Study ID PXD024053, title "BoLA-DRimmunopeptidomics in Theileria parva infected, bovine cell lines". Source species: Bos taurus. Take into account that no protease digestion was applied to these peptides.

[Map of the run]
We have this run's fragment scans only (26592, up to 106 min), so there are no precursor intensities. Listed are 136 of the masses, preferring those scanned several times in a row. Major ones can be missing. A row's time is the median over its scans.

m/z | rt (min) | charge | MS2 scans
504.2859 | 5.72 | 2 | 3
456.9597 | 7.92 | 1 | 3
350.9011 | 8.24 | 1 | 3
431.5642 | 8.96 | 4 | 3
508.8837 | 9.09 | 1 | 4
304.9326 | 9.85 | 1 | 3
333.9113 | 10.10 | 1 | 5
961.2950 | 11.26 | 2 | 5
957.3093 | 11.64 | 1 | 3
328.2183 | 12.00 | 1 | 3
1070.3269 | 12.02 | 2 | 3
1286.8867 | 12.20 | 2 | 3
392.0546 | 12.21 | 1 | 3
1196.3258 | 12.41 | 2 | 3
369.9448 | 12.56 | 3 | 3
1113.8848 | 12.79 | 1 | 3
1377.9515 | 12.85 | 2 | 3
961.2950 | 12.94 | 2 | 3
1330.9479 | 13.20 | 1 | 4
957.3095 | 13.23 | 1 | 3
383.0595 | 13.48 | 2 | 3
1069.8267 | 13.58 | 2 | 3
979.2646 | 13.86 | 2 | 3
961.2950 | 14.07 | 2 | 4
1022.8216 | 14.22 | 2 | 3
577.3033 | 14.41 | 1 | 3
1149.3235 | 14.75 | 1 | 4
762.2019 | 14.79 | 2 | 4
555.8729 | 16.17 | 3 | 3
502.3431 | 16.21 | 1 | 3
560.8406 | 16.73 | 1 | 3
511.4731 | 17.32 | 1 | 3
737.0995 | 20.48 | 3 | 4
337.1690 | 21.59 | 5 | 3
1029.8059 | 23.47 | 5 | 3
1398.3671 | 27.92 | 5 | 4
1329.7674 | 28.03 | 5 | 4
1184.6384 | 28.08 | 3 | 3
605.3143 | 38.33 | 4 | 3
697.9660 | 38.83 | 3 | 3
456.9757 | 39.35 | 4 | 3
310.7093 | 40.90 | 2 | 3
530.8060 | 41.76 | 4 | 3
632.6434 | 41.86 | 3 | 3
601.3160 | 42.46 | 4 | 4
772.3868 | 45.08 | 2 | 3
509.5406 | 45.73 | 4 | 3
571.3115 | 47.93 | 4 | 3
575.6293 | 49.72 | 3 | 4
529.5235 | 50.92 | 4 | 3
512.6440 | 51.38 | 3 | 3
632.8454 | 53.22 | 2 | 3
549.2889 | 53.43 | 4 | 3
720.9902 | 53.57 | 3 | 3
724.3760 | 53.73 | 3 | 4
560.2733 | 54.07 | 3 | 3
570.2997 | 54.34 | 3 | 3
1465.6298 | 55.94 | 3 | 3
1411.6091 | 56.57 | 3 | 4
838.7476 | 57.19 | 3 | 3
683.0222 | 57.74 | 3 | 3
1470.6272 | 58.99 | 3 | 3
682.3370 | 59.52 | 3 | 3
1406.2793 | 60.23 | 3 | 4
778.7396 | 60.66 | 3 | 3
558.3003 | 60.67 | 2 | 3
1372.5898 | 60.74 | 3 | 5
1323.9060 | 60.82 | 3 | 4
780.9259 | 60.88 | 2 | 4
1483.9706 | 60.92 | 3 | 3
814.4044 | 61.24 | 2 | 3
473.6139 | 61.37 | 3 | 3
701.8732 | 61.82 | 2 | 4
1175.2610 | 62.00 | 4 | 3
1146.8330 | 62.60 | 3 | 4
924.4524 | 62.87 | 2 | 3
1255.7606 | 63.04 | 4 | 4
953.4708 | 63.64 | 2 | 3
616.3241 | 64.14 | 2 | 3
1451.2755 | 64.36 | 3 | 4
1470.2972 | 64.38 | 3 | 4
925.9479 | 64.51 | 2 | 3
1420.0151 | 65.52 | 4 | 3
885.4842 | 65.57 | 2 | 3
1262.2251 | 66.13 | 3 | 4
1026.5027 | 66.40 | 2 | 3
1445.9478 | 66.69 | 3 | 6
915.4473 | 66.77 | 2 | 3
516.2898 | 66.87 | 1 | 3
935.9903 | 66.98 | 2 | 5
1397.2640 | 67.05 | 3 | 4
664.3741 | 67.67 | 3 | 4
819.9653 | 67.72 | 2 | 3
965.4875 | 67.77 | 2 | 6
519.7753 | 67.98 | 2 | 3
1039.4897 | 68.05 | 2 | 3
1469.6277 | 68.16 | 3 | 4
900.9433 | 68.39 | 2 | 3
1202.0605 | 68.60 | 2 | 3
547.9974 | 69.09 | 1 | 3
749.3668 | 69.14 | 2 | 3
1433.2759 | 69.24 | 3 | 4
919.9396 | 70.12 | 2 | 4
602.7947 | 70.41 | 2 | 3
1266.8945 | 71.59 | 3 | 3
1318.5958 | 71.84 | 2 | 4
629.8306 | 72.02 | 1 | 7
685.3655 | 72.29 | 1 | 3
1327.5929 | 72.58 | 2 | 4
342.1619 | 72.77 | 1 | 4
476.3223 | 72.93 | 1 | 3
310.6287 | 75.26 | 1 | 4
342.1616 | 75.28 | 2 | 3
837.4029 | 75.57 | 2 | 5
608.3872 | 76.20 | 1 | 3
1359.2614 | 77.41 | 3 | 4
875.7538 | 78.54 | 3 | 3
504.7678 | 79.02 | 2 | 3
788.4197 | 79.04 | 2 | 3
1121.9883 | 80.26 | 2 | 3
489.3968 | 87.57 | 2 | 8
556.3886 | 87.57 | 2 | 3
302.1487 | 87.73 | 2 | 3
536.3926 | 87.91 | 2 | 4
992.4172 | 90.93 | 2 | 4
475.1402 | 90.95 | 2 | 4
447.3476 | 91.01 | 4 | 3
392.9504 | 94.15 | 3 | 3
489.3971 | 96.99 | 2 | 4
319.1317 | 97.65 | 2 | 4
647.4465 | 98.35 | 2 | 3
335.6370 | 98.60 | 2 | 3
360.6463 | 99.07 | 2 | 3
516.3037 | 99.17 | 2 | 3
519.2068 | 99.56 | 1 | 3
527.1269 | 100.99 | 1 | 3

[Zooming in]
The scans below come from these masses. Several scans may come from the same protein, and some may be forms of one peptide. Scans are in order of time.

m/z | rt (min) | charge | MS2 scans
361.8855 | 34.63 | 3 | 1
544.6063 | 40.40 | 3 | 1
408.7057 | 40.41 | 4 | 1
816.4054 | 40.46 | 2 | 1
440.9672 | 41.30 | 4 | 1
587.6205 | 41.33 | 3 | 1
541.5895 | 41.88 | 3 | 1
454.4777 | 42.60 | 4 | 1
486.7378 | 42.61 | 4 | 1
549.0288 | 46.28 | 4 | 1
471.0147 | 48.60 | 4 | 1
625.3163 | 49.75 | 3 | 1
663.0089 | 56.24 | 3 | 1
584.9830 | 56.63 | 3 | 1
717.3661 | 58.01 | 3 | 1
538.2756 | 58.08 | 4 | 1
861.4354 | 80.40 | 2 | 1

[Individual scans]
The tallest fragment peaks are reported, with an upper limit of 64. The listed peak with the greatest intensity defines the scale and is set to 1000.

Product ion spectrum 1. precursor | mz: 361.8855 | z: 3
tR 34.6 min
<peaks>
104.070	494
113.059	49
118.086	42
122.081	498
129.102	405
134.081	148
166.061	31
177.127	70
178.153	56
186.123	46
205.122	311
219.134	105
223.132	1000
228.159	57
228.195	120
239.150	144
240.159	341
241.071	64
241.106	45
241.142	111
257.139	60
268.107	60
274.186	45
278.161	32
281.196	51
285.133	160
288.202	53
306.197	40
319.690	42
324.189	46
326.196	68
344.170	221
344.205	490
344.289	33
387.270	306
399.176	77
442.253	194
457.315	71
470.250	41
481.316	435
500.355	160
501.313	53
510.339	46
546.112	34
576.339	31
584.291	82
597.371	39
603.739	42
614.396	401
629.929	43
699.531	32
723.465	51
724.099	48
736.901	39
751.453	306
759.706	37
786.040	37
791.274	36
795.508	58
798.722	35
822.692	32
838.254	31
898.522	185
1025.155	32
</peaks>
Leading candidate: GKFHNIVRL
Certainty: very high
Matched peaks: y2 288.202, y3 387.270, y4 500.355, y5 614.396, y6 751.453, y7 898.522, b2 186.123, b4 470.250, b5 584.291, y5-NH3 597.371, a4 442.253

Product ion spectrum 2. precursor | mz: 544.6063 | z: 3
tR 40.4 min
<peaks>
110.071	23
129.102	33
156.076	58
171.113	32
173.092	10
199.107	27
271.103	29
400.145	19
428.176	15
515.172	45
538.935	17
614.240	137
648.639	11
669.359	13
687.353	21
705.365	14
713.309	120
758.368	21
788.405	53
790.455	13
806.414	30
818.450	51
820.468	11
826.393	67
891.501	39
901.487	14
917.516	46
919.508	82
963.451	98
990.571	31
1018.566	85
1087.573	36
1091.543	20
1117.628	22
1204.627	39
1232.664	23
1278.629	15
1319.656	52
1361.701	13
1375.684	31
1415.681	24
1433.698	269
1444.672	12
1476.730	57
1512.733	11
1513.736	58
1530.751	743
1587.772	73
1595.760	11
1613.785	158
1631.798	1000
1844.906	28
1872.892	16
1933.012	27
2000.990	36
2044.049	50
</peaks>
Leading candidate: TPNDLKHLVVDEDH
Certainty: very high
Matched peaks: y1 156.076, y2 271.103, y3 400.145, y4 515.172, y5 614.240, y6 713.309, y7 826.393, y8 963.451, y9 1091.543, y10 1204.627, y11 1319.656, y12 1433.698, y13 1530.751, b2 199.107, b4 428.176, b6 669.359, b7 806.414, b9 1018.566, b10 1117.628, b11 1232.664, b12 1361.701, b13 1476.730, y12-H2O 1415.681, y13-H2O 1512.733, y13-NH3 1513.736, b7-H2O 788.405, b8-H2O 901.487, a2 171.113, a9 990.571, precursor-NH3^3 538.935, precursor 1631.798, int PNDLKH 705.365, imm H 110.071

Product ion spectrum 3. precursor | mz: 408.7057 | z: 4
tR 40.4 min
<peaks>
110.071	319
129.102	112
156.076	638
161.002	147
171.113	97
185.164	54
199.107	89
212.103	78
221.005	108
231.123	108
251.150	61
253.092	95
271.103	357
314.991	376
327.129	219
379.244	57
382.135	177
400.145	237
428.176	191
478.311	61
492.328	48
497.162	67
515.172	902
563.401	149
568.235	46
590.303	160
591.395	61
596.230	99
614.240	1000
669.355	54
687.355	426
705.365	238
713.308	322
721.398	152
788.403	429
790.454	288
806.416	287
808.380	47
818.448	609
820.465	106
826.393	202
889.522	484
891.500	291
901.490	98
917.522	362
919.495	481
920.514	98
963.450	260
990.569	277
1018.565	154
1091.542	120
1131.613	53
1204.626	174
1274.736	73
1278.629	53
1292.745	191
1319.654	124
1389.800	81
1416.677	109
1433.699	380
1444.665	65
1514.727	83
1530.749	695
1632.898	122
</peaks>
The same neutral mass as scan 2, in a different charge state and at about the same time. The peaks in common include scan 2's y6, y7, y8, y9, y10, y11, y12 and y13.
Leading candidate: TPNDLKHLVVDEDH
Certainty: very high
Matched peaks: y1 156.076, y2 271.103, y3 400.145, y4 515.172, y5 614.240, y6 713.308, y7 826.393, y8 963.450, y9 1091.542, y10 1204.626, y11 1319.654, y12 1433.699, y13 1530.749, b2 199.107, b4 428.176, b6 669.355, b7 806.416, b8 919.495, b9 1018.565, y2-H2O 253.092, y3-H2O 382.135, y4-H2O 497.162, y5-H2O 596.230, y7-H2O 808.380, y12-NH3 1416.677, b7-H2O 788.403, b8-H2O 901.490, a2 171.113, a8 891.500, a9 990.569, int PN 212.103, int HL 251.150, int PND 327.129, int LKH 379.244, int KHLV 478.311, int LKHL 492.328, int PNDLKH 705.365, imm H 110.071

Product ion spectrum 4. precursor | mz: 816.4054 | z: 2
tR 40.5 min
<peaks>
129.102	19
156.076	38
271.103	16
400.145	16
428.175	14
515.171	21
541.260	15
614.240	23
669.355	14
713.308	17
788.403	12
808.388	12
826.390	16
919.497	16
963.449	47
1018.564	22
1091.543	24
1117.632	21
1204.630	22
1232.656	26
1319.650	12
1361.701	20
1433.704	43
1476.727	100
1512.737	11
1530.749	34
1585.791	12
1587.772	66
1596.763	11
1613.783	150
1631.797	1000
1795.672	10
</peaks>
The same neutral mass as scan 2, in a different charge state and at about the same time. The peaks in common include scan 2's y6, y7, y8, y9, y10, y11, y12 and y13.
Leading candidate: TPNDLKHLVVDEDH
Certainty: very high
Matched peaks: y1 156.076, y2 271.103, y3 400.145, y4 515.171, y5 614.240, y6 713.308, y7 826.390, y8 963.449, y9 1091.543, y10 1204.630, y11 1319.650, y12 1433.704, y13 1530.749, b4 428.175, b5 541.260, b6 669.355, b8 919.497, b9 1018.564, b10 1117.632, b11 1232.656, b12 1361.701, b13 1476.727, y7-H2O 808.388, y13-H2O 1512.737, b7-H2O 788.403, precursor 1631.797

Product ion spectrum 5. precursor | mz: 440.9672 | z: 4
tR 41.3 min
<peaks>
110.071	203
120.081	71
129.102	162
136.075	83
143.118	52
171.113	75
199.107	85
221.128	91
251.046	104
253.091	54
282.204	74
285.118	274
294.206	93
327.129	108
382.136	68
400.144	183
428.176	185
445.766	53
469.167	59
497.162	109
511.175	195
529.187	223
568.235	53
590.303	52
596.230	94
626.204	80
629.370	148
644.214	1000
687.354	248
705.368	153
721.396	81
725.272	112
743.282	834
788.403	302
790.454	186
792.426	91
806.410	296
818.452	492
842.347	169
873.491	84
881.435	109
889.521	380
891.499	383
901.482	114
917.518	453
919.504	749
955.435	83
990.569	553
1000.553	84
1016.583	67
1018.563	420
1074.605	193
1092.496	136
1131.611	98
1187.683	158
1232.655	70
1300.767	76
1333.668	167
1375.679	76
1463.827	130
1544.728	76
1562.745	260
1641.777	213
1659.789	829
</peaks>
Compared with scan 2, this peptide measures about 129.04 Da heavier. The peaks in common include scan 2's b2, b4, b7, b9 and b11. Moved by the same mass: scan 2's y1 to 285.118 (y2 here), y2 to 400.144 (y3 here), y3 to 529.187 (y4 here), y4 to 644.214 (y5 here), y5 to 743.282 (y6 here).
Leading candidate: TPNDLKHLVVDEDHE
Certainty: very high
Matched peaks: y2 285.118, y3 400.144, y4 529.187, y5 644.214, y6 743.282, y7 842.347, y8 955.435, y9 1092.496, y11 1333.668, y13 1562.745, y14 1659.789, b2 199.107, b4 428.176, b7 806.410, b8 919.504, b9 1018.563, b11 1232.655, y3-H2O 382.136, y4-H2O 511.175, y5-H2O 626.204, y6-H2O 725.272, y13-H2O 1544.728, y14-H2O 1641.777, b7-H2O 788.403, b8-H2O 901.482, b9-H2O 1000.553, a2 171.113, a8 891.499, a9 990.569, int DH 253.091, int PND 327.129, int DEDH 497.162, int PNDLKH 705.368, imm H 110.071

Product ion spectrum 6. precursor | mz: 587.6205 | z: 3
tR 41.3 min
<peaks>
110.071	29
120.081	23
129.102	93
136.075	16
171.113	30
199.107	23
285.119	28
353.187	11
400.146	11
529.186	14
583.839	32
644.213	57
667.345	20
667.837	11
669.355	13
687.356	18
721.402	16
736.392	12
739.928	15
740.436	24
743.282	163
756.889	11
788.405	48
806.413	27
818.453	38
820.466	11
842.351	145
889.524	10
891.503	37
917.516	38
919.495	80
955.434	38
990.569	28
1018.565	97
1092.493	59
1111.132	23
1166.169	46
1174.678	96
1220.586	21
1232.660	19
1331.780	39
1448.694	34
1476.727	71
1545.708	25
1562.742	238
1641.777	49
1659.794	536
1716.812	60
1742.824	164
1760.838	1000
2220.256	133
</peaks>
The same neutral mass as scan 5, in a different charge state and at about the same time. Recurring here: scan 5's y4, y5, y6, y7, y8, y9, y13 and y14.
Leading candidate: TPNDLKHLVVDEDHE
Certainty: very high
Matched peaks: y2 285.119, y3 400.146, y4 529.186, y5 644.213, y6 743.282, y7 842.351, y8 955.434, y9 1092.493, y10 1220.586, y11^2 667.345, y12 1448.694, y13 1562.742, y14 1659.794, b2 199.107, b6 669.355, b7 806.413, b8 919.495, b9 1018.565, b11 1232.660, b13 1476.727, y13-NH3 1545.708, y14-H2O 1641.777, b7-H2O 788.405, a2 171.113, a8 891.503, a9 990.569, precursor 1760.838, imm H 110.071

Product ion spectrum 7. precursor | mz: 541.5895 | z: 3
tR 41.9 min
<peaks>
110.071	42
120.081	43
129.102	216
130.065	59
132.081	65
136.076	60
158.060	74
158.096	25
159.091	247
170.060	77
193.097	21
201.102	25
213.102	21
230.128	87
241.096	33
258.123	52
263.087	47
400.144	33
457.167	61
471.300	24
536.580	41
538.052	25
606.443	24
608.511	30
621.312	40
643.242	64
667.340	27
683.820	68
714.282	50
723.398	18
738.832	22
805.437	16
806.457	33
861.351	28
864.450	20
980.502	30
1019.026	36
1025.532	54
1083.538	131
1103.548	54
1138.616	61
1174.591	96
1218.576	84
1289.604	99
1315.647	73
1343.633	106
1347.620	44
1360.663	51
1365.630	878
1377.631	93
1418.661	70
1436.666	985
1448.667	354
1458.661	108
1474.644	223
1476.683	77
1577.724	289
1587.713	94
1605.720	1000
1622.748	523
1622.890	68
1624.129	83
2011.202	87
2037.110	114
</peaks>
Leading candidate: WAGYRKFAWGHDE
Certainty: very high
Matched peaks: y2 263.087, y3 400.144, y4 457.167, y5 643.242, y6 714.282, y7 861.351, y11 1365.630, y12 1436.666, b2 258.123, b8 980.502, b11 1360.663, y11-H2O 1347.620, y12-H2O 1418.661, b11-NH3 1343.633, b12-NH3 1458.661, a2 230.128, precursor 1622.748, imm H 110.071, imm F 120.081, imm Y 136.076, imm W 159.091

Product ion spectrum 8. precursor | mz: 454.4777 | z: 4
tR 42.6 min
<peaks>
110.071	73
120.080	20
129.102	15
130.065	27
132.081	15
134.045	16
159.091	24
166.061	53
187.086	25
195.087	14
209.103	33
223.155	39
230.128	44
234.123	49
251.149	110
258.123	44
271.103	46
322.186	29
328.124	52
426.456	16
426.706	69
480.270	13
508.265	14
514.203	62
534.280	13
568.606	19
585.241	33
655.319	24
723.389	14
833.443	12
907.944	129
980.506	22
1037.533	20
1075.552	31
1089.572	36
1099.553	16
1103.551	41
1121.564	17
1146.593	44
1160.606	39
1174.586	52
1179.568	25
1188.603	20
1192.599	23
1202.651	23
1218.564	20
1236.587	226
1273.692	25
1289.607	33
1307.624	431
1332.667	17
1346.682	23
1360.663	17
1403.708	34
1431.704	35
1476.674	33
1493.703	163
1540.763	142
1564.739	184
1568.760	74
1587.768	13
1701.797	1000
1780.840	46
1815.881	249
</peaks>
Leading candidate: LHAWAGYRKFAWGHD
Certainty: very high
Matched peaks: y1 134.045, y2 271.103, y3 328.124, y4 514.203, y5 585.241, y9 1179.568, y10 1236.587, y11 1307.624, y12 1493.703, y13 1564.739, y14 1701.797, b2 251.149, b3 322.186, b4 508.265, y11-H2O 1289.607, y12-NH3 1476.674, a2 223.155, a4 480.270, precursor^2 907.944, int GH 195.087, int HA 209.103, int AW-CO 230.128, int AW 258.123, imm H 110.071, imm F 120.080, imm W 159.091

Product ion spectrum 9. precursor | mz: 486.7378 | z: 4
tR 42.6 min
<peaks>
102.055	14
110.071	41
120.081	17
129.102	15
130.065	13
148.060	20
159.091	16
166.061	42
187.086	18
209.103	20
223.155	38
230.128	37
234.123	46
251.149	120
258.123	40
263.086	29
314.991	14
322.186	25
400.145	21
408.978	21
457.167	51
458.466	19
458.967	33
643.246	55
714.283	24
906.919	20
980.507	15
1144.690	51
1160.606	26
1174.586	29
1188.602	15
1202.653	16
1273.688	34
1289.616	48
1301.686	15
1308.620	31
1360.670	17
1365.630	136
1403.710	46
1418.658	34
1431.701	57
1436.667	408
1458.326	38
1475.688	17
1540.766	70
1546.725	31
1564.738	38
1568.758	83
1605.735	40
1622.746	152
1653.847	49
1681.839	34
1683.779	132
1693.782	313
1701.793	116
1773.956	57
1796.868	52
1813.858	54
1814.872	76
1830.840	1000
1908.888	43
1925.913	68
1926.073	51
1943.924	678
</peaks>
Against scan 8, this peptide measures about 129.04 Da heavier. The peaks in common include scan 8's b2 and b3. Shifted by that mass: that scan's y1 to 263.086 (y2 here), y2 to 400.145 (y3 here), y3 to 457.167 (y4 here), y4 to 643.246 (y5 here), y5 to 714.283 (y6 here).
Leading candidate: LHAWAGYRKFAWGHDE
Certainty: very high
Matched peaks: y1 148.060, y2 263.086, y3 400.145, y4 457.167, y5 643.246, y6 714.283, y10 1308.620, y11 1365.630, y12 1436.667, y13 1622.746, y14 1693.782, y15 1830.840, y15^4 458.466, b2 251.149, b3 322.186, b11 1301.686, b14 1681.839, b15 1796.868, y12-H2O 1418.658, y15-H2O^2 906.919, a2 223.155, a11 1273.688, a14 1653.847, precursor 1943.924, int HA 209.103, int AW-CO 230.128, int AW 258.123, imm E 102.055, imm H 110.071, imm F 120.081, imm W 159.091

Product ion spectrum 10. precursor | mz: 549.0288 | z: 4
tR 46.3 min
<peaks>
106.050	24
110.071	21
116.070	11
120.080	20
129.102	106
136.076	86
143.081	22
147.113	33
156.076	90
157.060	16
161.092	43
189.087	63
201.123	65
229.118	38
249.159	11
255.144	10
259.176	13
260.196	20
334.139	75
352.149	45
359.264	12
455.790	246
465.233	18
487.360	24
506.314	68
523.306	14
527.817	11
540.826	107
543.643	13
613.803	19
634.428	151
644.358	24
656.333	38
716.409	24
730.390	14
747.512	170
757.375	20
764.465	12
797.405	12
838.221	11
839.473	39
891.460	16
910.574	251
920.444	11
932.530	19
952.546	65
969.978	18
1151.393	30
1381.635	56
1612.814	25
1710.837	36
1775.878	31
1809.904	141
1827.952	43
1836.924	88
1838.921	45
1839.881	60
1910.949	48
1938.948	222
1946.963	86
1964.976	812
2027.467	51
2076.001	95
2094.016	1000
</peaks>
Leading candidate: VEQSRLVAERISEDYYVH
Certainty: very high
Matched peaks: y1 156.076, y2 255.144, y11 1381.635, y15 1836.924, y16 1964.976, y17 2094.016, b2 229.118, b14 1612.814, b15 1775.878, b16 1938.948, b16^2 969.978, y16-H2O 1946.963, y17-H2O 2076.001, a2 201.123, a16 1910.949, imm H 110.071, imm Y 136.076

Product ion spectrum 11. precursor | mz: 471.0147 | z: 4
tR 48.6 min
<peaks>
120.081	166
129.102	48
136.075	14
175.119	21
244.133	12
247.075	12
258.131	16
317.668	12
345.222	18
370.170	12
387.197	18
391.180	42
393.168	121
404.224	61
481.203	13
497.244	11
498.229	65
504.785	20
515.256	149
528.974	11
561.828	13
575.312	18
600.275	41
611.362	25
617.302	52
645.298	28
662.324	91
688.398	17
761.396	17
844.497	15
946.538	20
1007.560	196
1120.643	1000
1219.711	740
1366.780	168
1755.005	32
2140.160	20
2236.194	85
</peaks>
Leading candidate: KSGNQFVLYRITEVAR
Certainty: very high
Matched peaks: y1 175.119, y3 345.222, y5 575.312, y6 688.398, y7 844.497, y8 1007.560, y9 1120.643, y10 1219.711, y11 1366.780, b4 387.197, b5 515.256, b5^2 258.131, b6 662.324, b7 761.396, b4-NH3 370.170, b5-H2O 497.244, b5-NH3 498.229, b6-NH3 645.298, imm F 120.081, imm Y 136.075

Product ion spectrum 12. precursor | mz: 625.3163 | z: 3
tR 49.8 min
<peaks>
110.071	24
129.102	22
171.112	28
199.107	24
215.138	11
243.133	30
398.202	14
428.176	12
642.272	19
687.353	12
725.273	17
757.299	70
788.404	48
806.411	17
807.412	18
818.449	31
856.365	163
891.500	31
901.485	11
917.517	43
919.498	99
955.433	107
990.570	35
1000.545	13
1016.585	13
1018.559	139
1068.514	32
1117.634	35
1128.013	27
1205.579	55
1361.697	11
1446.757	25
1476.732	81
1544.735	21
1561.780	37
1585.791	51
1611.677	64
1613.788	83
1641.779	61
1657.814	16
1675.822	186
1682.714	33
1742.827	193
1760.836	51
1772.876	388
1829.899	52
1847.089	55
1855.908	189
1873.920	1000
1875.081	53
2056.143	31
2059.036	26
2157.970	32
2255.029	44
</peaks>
Relative to scan 5, this peptide measures about 113.09 Da heavier. Recurring here: scan 5's b2, b4, b7, b8 and b9. Shifted by that mass: scan 5's y2 to 398.202 (y3 here), y4 to 642.272 (y5 here), y5 to 757.299 (y6 here), y6 to 856.365 (y7 here), y7 to 955.433 (y8 here).
Leading candidate: TPNDLKHLVVDEDHEL
Certainty: very high
Matched peaks: y3 398.202, y5 642.272, y6 757.299, y7 856.365, y8 955.433, y9 1068.514, y10 1205.579, y12 1446.757, y13 1561.780, y14 1675.822, y15 1772.876, b2 199.107, b4 428.176, b7 806.411, b8 919.498, b9 1018.559, b10 1117.634, b12 1361.697, b13 1476.732, b14 1613.788, b15 1742.827, y2-H2O 243.133, y14-H2O 1657.814, b7-H2O 788.404, b8-H2O 901.485, b9-H2O 1000.545, a2 171.112, a8 891.500, a9 990.570, a14 1585.791, precursor 1873.920, imm H 110.071, b7 iso1 807.412

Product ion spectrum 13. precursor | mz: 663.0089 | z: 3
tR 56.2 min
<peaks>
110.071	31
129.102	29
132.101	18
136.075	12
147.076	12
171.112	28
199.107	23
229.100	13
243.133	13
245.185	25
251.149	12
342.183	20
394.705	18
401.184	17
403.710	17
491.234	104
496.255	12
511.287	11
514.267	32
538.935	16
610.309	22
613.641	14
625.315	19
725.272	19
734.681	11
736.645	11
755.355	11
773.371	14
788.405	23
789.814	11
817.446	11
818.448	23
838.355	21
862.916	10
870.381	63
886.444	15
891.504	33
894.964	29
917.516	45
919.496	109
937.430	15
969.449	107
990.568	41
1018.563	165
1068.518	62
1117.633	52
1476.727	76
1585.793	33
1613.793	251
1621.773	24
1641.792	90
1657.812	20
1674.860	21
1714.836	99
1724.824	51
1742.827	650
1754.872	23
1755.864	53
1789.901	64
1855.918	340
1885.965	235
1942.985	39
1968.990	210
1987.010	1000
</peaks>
Compared with scan 12, the neutral mass is about 113.08 Da heavier. The peaks in common include scan 12's b2, b8, b9, b10, b13, b14 and b15. Shifted by that mass: scan 12's y3 to 511.287 (y4 here), y5 to 755.355 (y6 here), y6 to 870.381 (y7 here), y7 to 969.449 (y8 here), y8 to 1068.518 (y9 here).
Leading candidate: TPNDLKHLVVDEDHELI
Certainty: very high
Matched peaks: y1 132.101, y2 245.185, y4 511.287, y6 755.355, y7 870.381, y8 969.449, y9 1068.518, y14 1674.860, y15^2 894.964, y16 1885.965, b2 199.107, b7^2 403.710, b8 919.496, b9 1018.563, b10 1117.633, b13 1476.727, b14 1613.793, b15 1742.827, b16 1855.918, y15-NH3^2 886.444, b7-H2O 788.405, b7-H2O^2 394.705, b15-H2O 1724.824, b15-H2O^2 862.916, a2 171.112, a8 891.504, a9 990.568, a14 1585.793, a15 1714.836, precursor 1987.010, int EL 243.133, int HL 251.149, imm H 110.071

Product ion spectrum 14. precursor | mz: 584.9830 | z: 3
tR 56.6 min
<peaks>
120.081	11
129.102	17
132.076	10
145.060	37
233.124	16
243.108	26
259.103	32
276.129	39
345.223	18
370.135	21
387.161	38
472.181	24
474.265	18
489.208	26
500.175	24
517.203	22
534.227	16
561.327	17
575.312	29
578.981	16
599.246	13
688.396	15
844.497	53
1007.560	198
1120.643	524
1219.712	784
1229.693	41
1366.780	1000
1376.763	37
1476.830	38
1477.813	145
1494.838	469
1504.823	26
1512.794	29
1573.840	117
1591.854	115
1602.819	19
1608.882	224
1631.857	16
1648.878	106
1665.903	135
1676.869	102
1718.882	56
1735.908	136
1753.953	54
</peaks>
Compared with scan 11, the neutral mass is about 128.10 Da lighter. The peaks in common include that scan's y3, y5, y6, y7, y8, y9, y10 and y11. Moved by the same mass: scan 11's b5 to 387.161 (b4 here), b6 to 534.227 (b5 here).
Leading candidate: SGNQFVLYRITEVAR
Certainty: very high
Matched peaks: y3 345.223, y4 474.265, y5 575.312, y6 688.396, y7 844.497, y8 1007.560, y9 1120.643, y10 1219.712, y11 1366.780, y12 1494.838, y13 1608.882, y14 1665.903, b2 145.060, b3 259.103, b4 387.161, b5 534.227, y12-H2O 1476.830, y12-NH3 1477.813, y13-NH3 1591.854, y14-NH3 1648.878, b4-NH3 370.135, b5-NH3 517.203, precursor-H2O^3 578.981, int NQ 243.108, imm F 120.081

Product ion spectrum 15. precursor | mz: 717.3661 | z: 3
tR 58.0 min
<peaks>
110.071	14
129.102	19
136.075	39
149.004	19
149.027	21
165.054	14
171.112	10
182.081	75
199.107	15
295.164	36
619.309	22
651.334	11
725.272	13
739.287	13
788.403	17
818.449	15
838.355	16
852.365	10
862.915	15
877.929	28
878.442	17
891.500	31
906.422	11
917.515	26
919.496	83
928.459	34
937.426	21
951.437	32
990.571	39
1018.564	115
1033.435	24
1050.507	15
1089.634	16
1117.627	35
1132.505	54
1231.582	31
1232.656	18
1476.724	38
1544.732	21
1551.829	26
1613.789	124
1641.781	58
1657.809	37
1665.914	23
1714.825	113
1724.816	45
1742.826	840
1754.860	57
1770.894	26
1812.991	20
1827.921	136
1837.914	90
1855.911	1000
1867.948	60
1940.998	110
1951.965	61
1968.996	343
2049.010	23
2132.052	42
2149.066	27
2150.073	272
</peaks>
Relative to scan 13, this peptide measures about 163.07 Da heavier. Recurring here: that scan's b2, b8, b9, b10, b13, b14, b15 and b16. Shifted by that mass: scan 13's y1 to 295.164 (y2 here), y7 to 1033.435 (y8 here), y8 to 1132.505 (y9 here), y9 to 1231.582 (y10 here), y14 to 1837.914 (y15 here).
Leading candidate: TPNDLKHLVVDEDHELIY
Certainty: very high
Matched peaks: y1 182.081, y2 295.164, y8 1033.435, y9 1132.505, y10 1231.582, y15 1837.914, y16 1951.965, y17 2049.010, b2 199.107, b8 919.496, b9 1018.564, b10 1117.627, b11 1232.656, b13 1476.724, b14 1613.789, b15 1742.826, b16 1855.911, b16^2 928.459, b17 1968.996, b7-H2O 788.403, b15-H2O 1724.816, b15-H2O^2 862.915, a2 171.112, a8 891.500, a9 990.571, a10 1089.634, a15 1714.825, a16 1827.921, a17 1940.998, precursor 2150.073, imm H 110.071, imm Y 136.075

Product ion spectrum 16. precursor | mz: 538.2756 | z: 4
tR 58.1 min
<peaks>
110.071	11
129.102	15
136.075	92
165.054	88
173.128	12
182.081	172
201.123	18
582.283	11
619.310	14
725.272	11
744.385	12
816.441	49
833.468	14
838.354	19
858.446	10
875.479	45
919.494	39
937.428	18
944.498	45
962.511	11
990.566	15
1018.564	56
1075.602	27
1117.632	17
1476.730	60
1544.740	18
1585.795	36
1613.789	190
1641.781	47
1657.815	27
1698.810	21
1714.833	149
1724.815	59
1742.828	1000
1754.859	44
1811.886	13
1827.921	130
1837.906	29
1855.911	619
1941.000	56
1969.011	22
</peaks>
Same neutral mass as scan 15, at another charge and at about the same time. Recurring here: that scan's b10, b13, b14, b15, b16, b17, y1 and y15.
Leading candidate: TPNDLKHLVVDEDHELIY
Certainty: very high
Matched peaks: y1 182.081, y15 1837.906, b8 919.494, b9 1018.564, b10 1117.632, b13 1476.730, b14 1613.789, b15 1742.828, b16 1855.911, b16^3 619.310, b17 1969.011, b15-H2O 1724.815, a9 990.566, a14 1585.795, a15 1714.833, a16 1827.921, a17 1941.000, imm H 110.071, imm Y 136.075

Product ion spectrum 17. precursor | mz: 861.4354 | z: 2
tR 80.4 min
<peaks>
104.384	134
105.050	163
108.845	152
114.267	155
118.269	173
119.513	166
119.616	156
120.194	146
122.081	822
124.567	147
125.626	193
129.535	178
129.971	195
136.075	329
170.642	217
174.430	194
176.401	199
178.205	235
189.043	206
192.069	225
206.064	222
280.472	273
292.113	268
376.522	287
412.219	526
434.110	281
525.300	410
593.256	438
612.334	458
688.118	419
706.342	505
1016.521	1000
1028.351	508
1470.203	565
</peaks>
Leading candidate: none found

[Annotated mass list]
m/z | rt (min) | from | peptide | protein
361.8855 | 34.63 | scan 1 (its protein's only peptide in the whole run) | GKFHNIVRL | NOP56 (rests on one peptide)
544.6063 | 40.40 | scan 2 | TPNDLKHLVVDEDH | CHST11
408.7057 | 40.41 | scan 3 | TPNDLKHLVVDEDH | CHST11
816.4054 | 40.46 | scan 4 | TPNDLKHLVVDEDH | CHST11
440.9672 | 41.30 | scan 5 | TPNDLKHLVVDEDHE | CHST11
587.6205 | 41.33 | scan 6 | TPNDLKHLVVDEDHE | CHST11
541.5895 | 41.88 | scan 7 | WAGYRKFAWGHDE | MAN1B1
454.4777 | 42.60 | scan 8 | LHAWAGYRKFAWGHD | MAN1B1
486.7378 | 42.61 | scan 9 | LHAWAGYRKFAWGHDE | MAN1B1
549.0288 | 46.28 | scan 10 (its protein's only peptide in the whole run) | VEQSRLVAERISEDYYVH | TM9SF4 (rests on one peptide)
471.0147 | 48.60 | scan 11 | KSGNQFVLYRITEVAR | KNG2 (or a close relative)
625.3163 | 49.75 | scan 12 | TPNDLKHLVVDEDHEL | CHST11
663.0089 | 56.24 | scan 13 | TPNDLKHLVVDEDHELI | CHST11
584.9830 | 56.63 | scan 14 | SGNQFVLYRITEVAR | KNG2 (or a close relative)
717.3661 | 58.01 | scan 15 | TPNDLKHLVVDEDHELIY | CHST11
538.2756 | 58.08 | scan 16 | TPNDLKHLVVDEDHELIY | CHST11
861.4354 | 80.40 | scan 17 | unknown | -

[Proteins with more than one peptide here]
- Scans 2, 3, 4, 5, 6, 12, 13, 15 and 16: 5 peptides of Carbohydrate sulfotransferase (CHST11, A0AAA9TI32). These scans cover residues 108-125 of its 357 residues.
- Scans 7, 8 and 9: 3 peptides of alpha-1,2-Mannosidase (MAN1B1, G3MXQ8). These scans cover residues 214-229 of its 655 residues.
- Scans 11 and 14: 2 peptides of Kininogen-2 (KNG2, P01045). These scans cover residues 48-63 of its 619 residues. Each could also come from a close relative.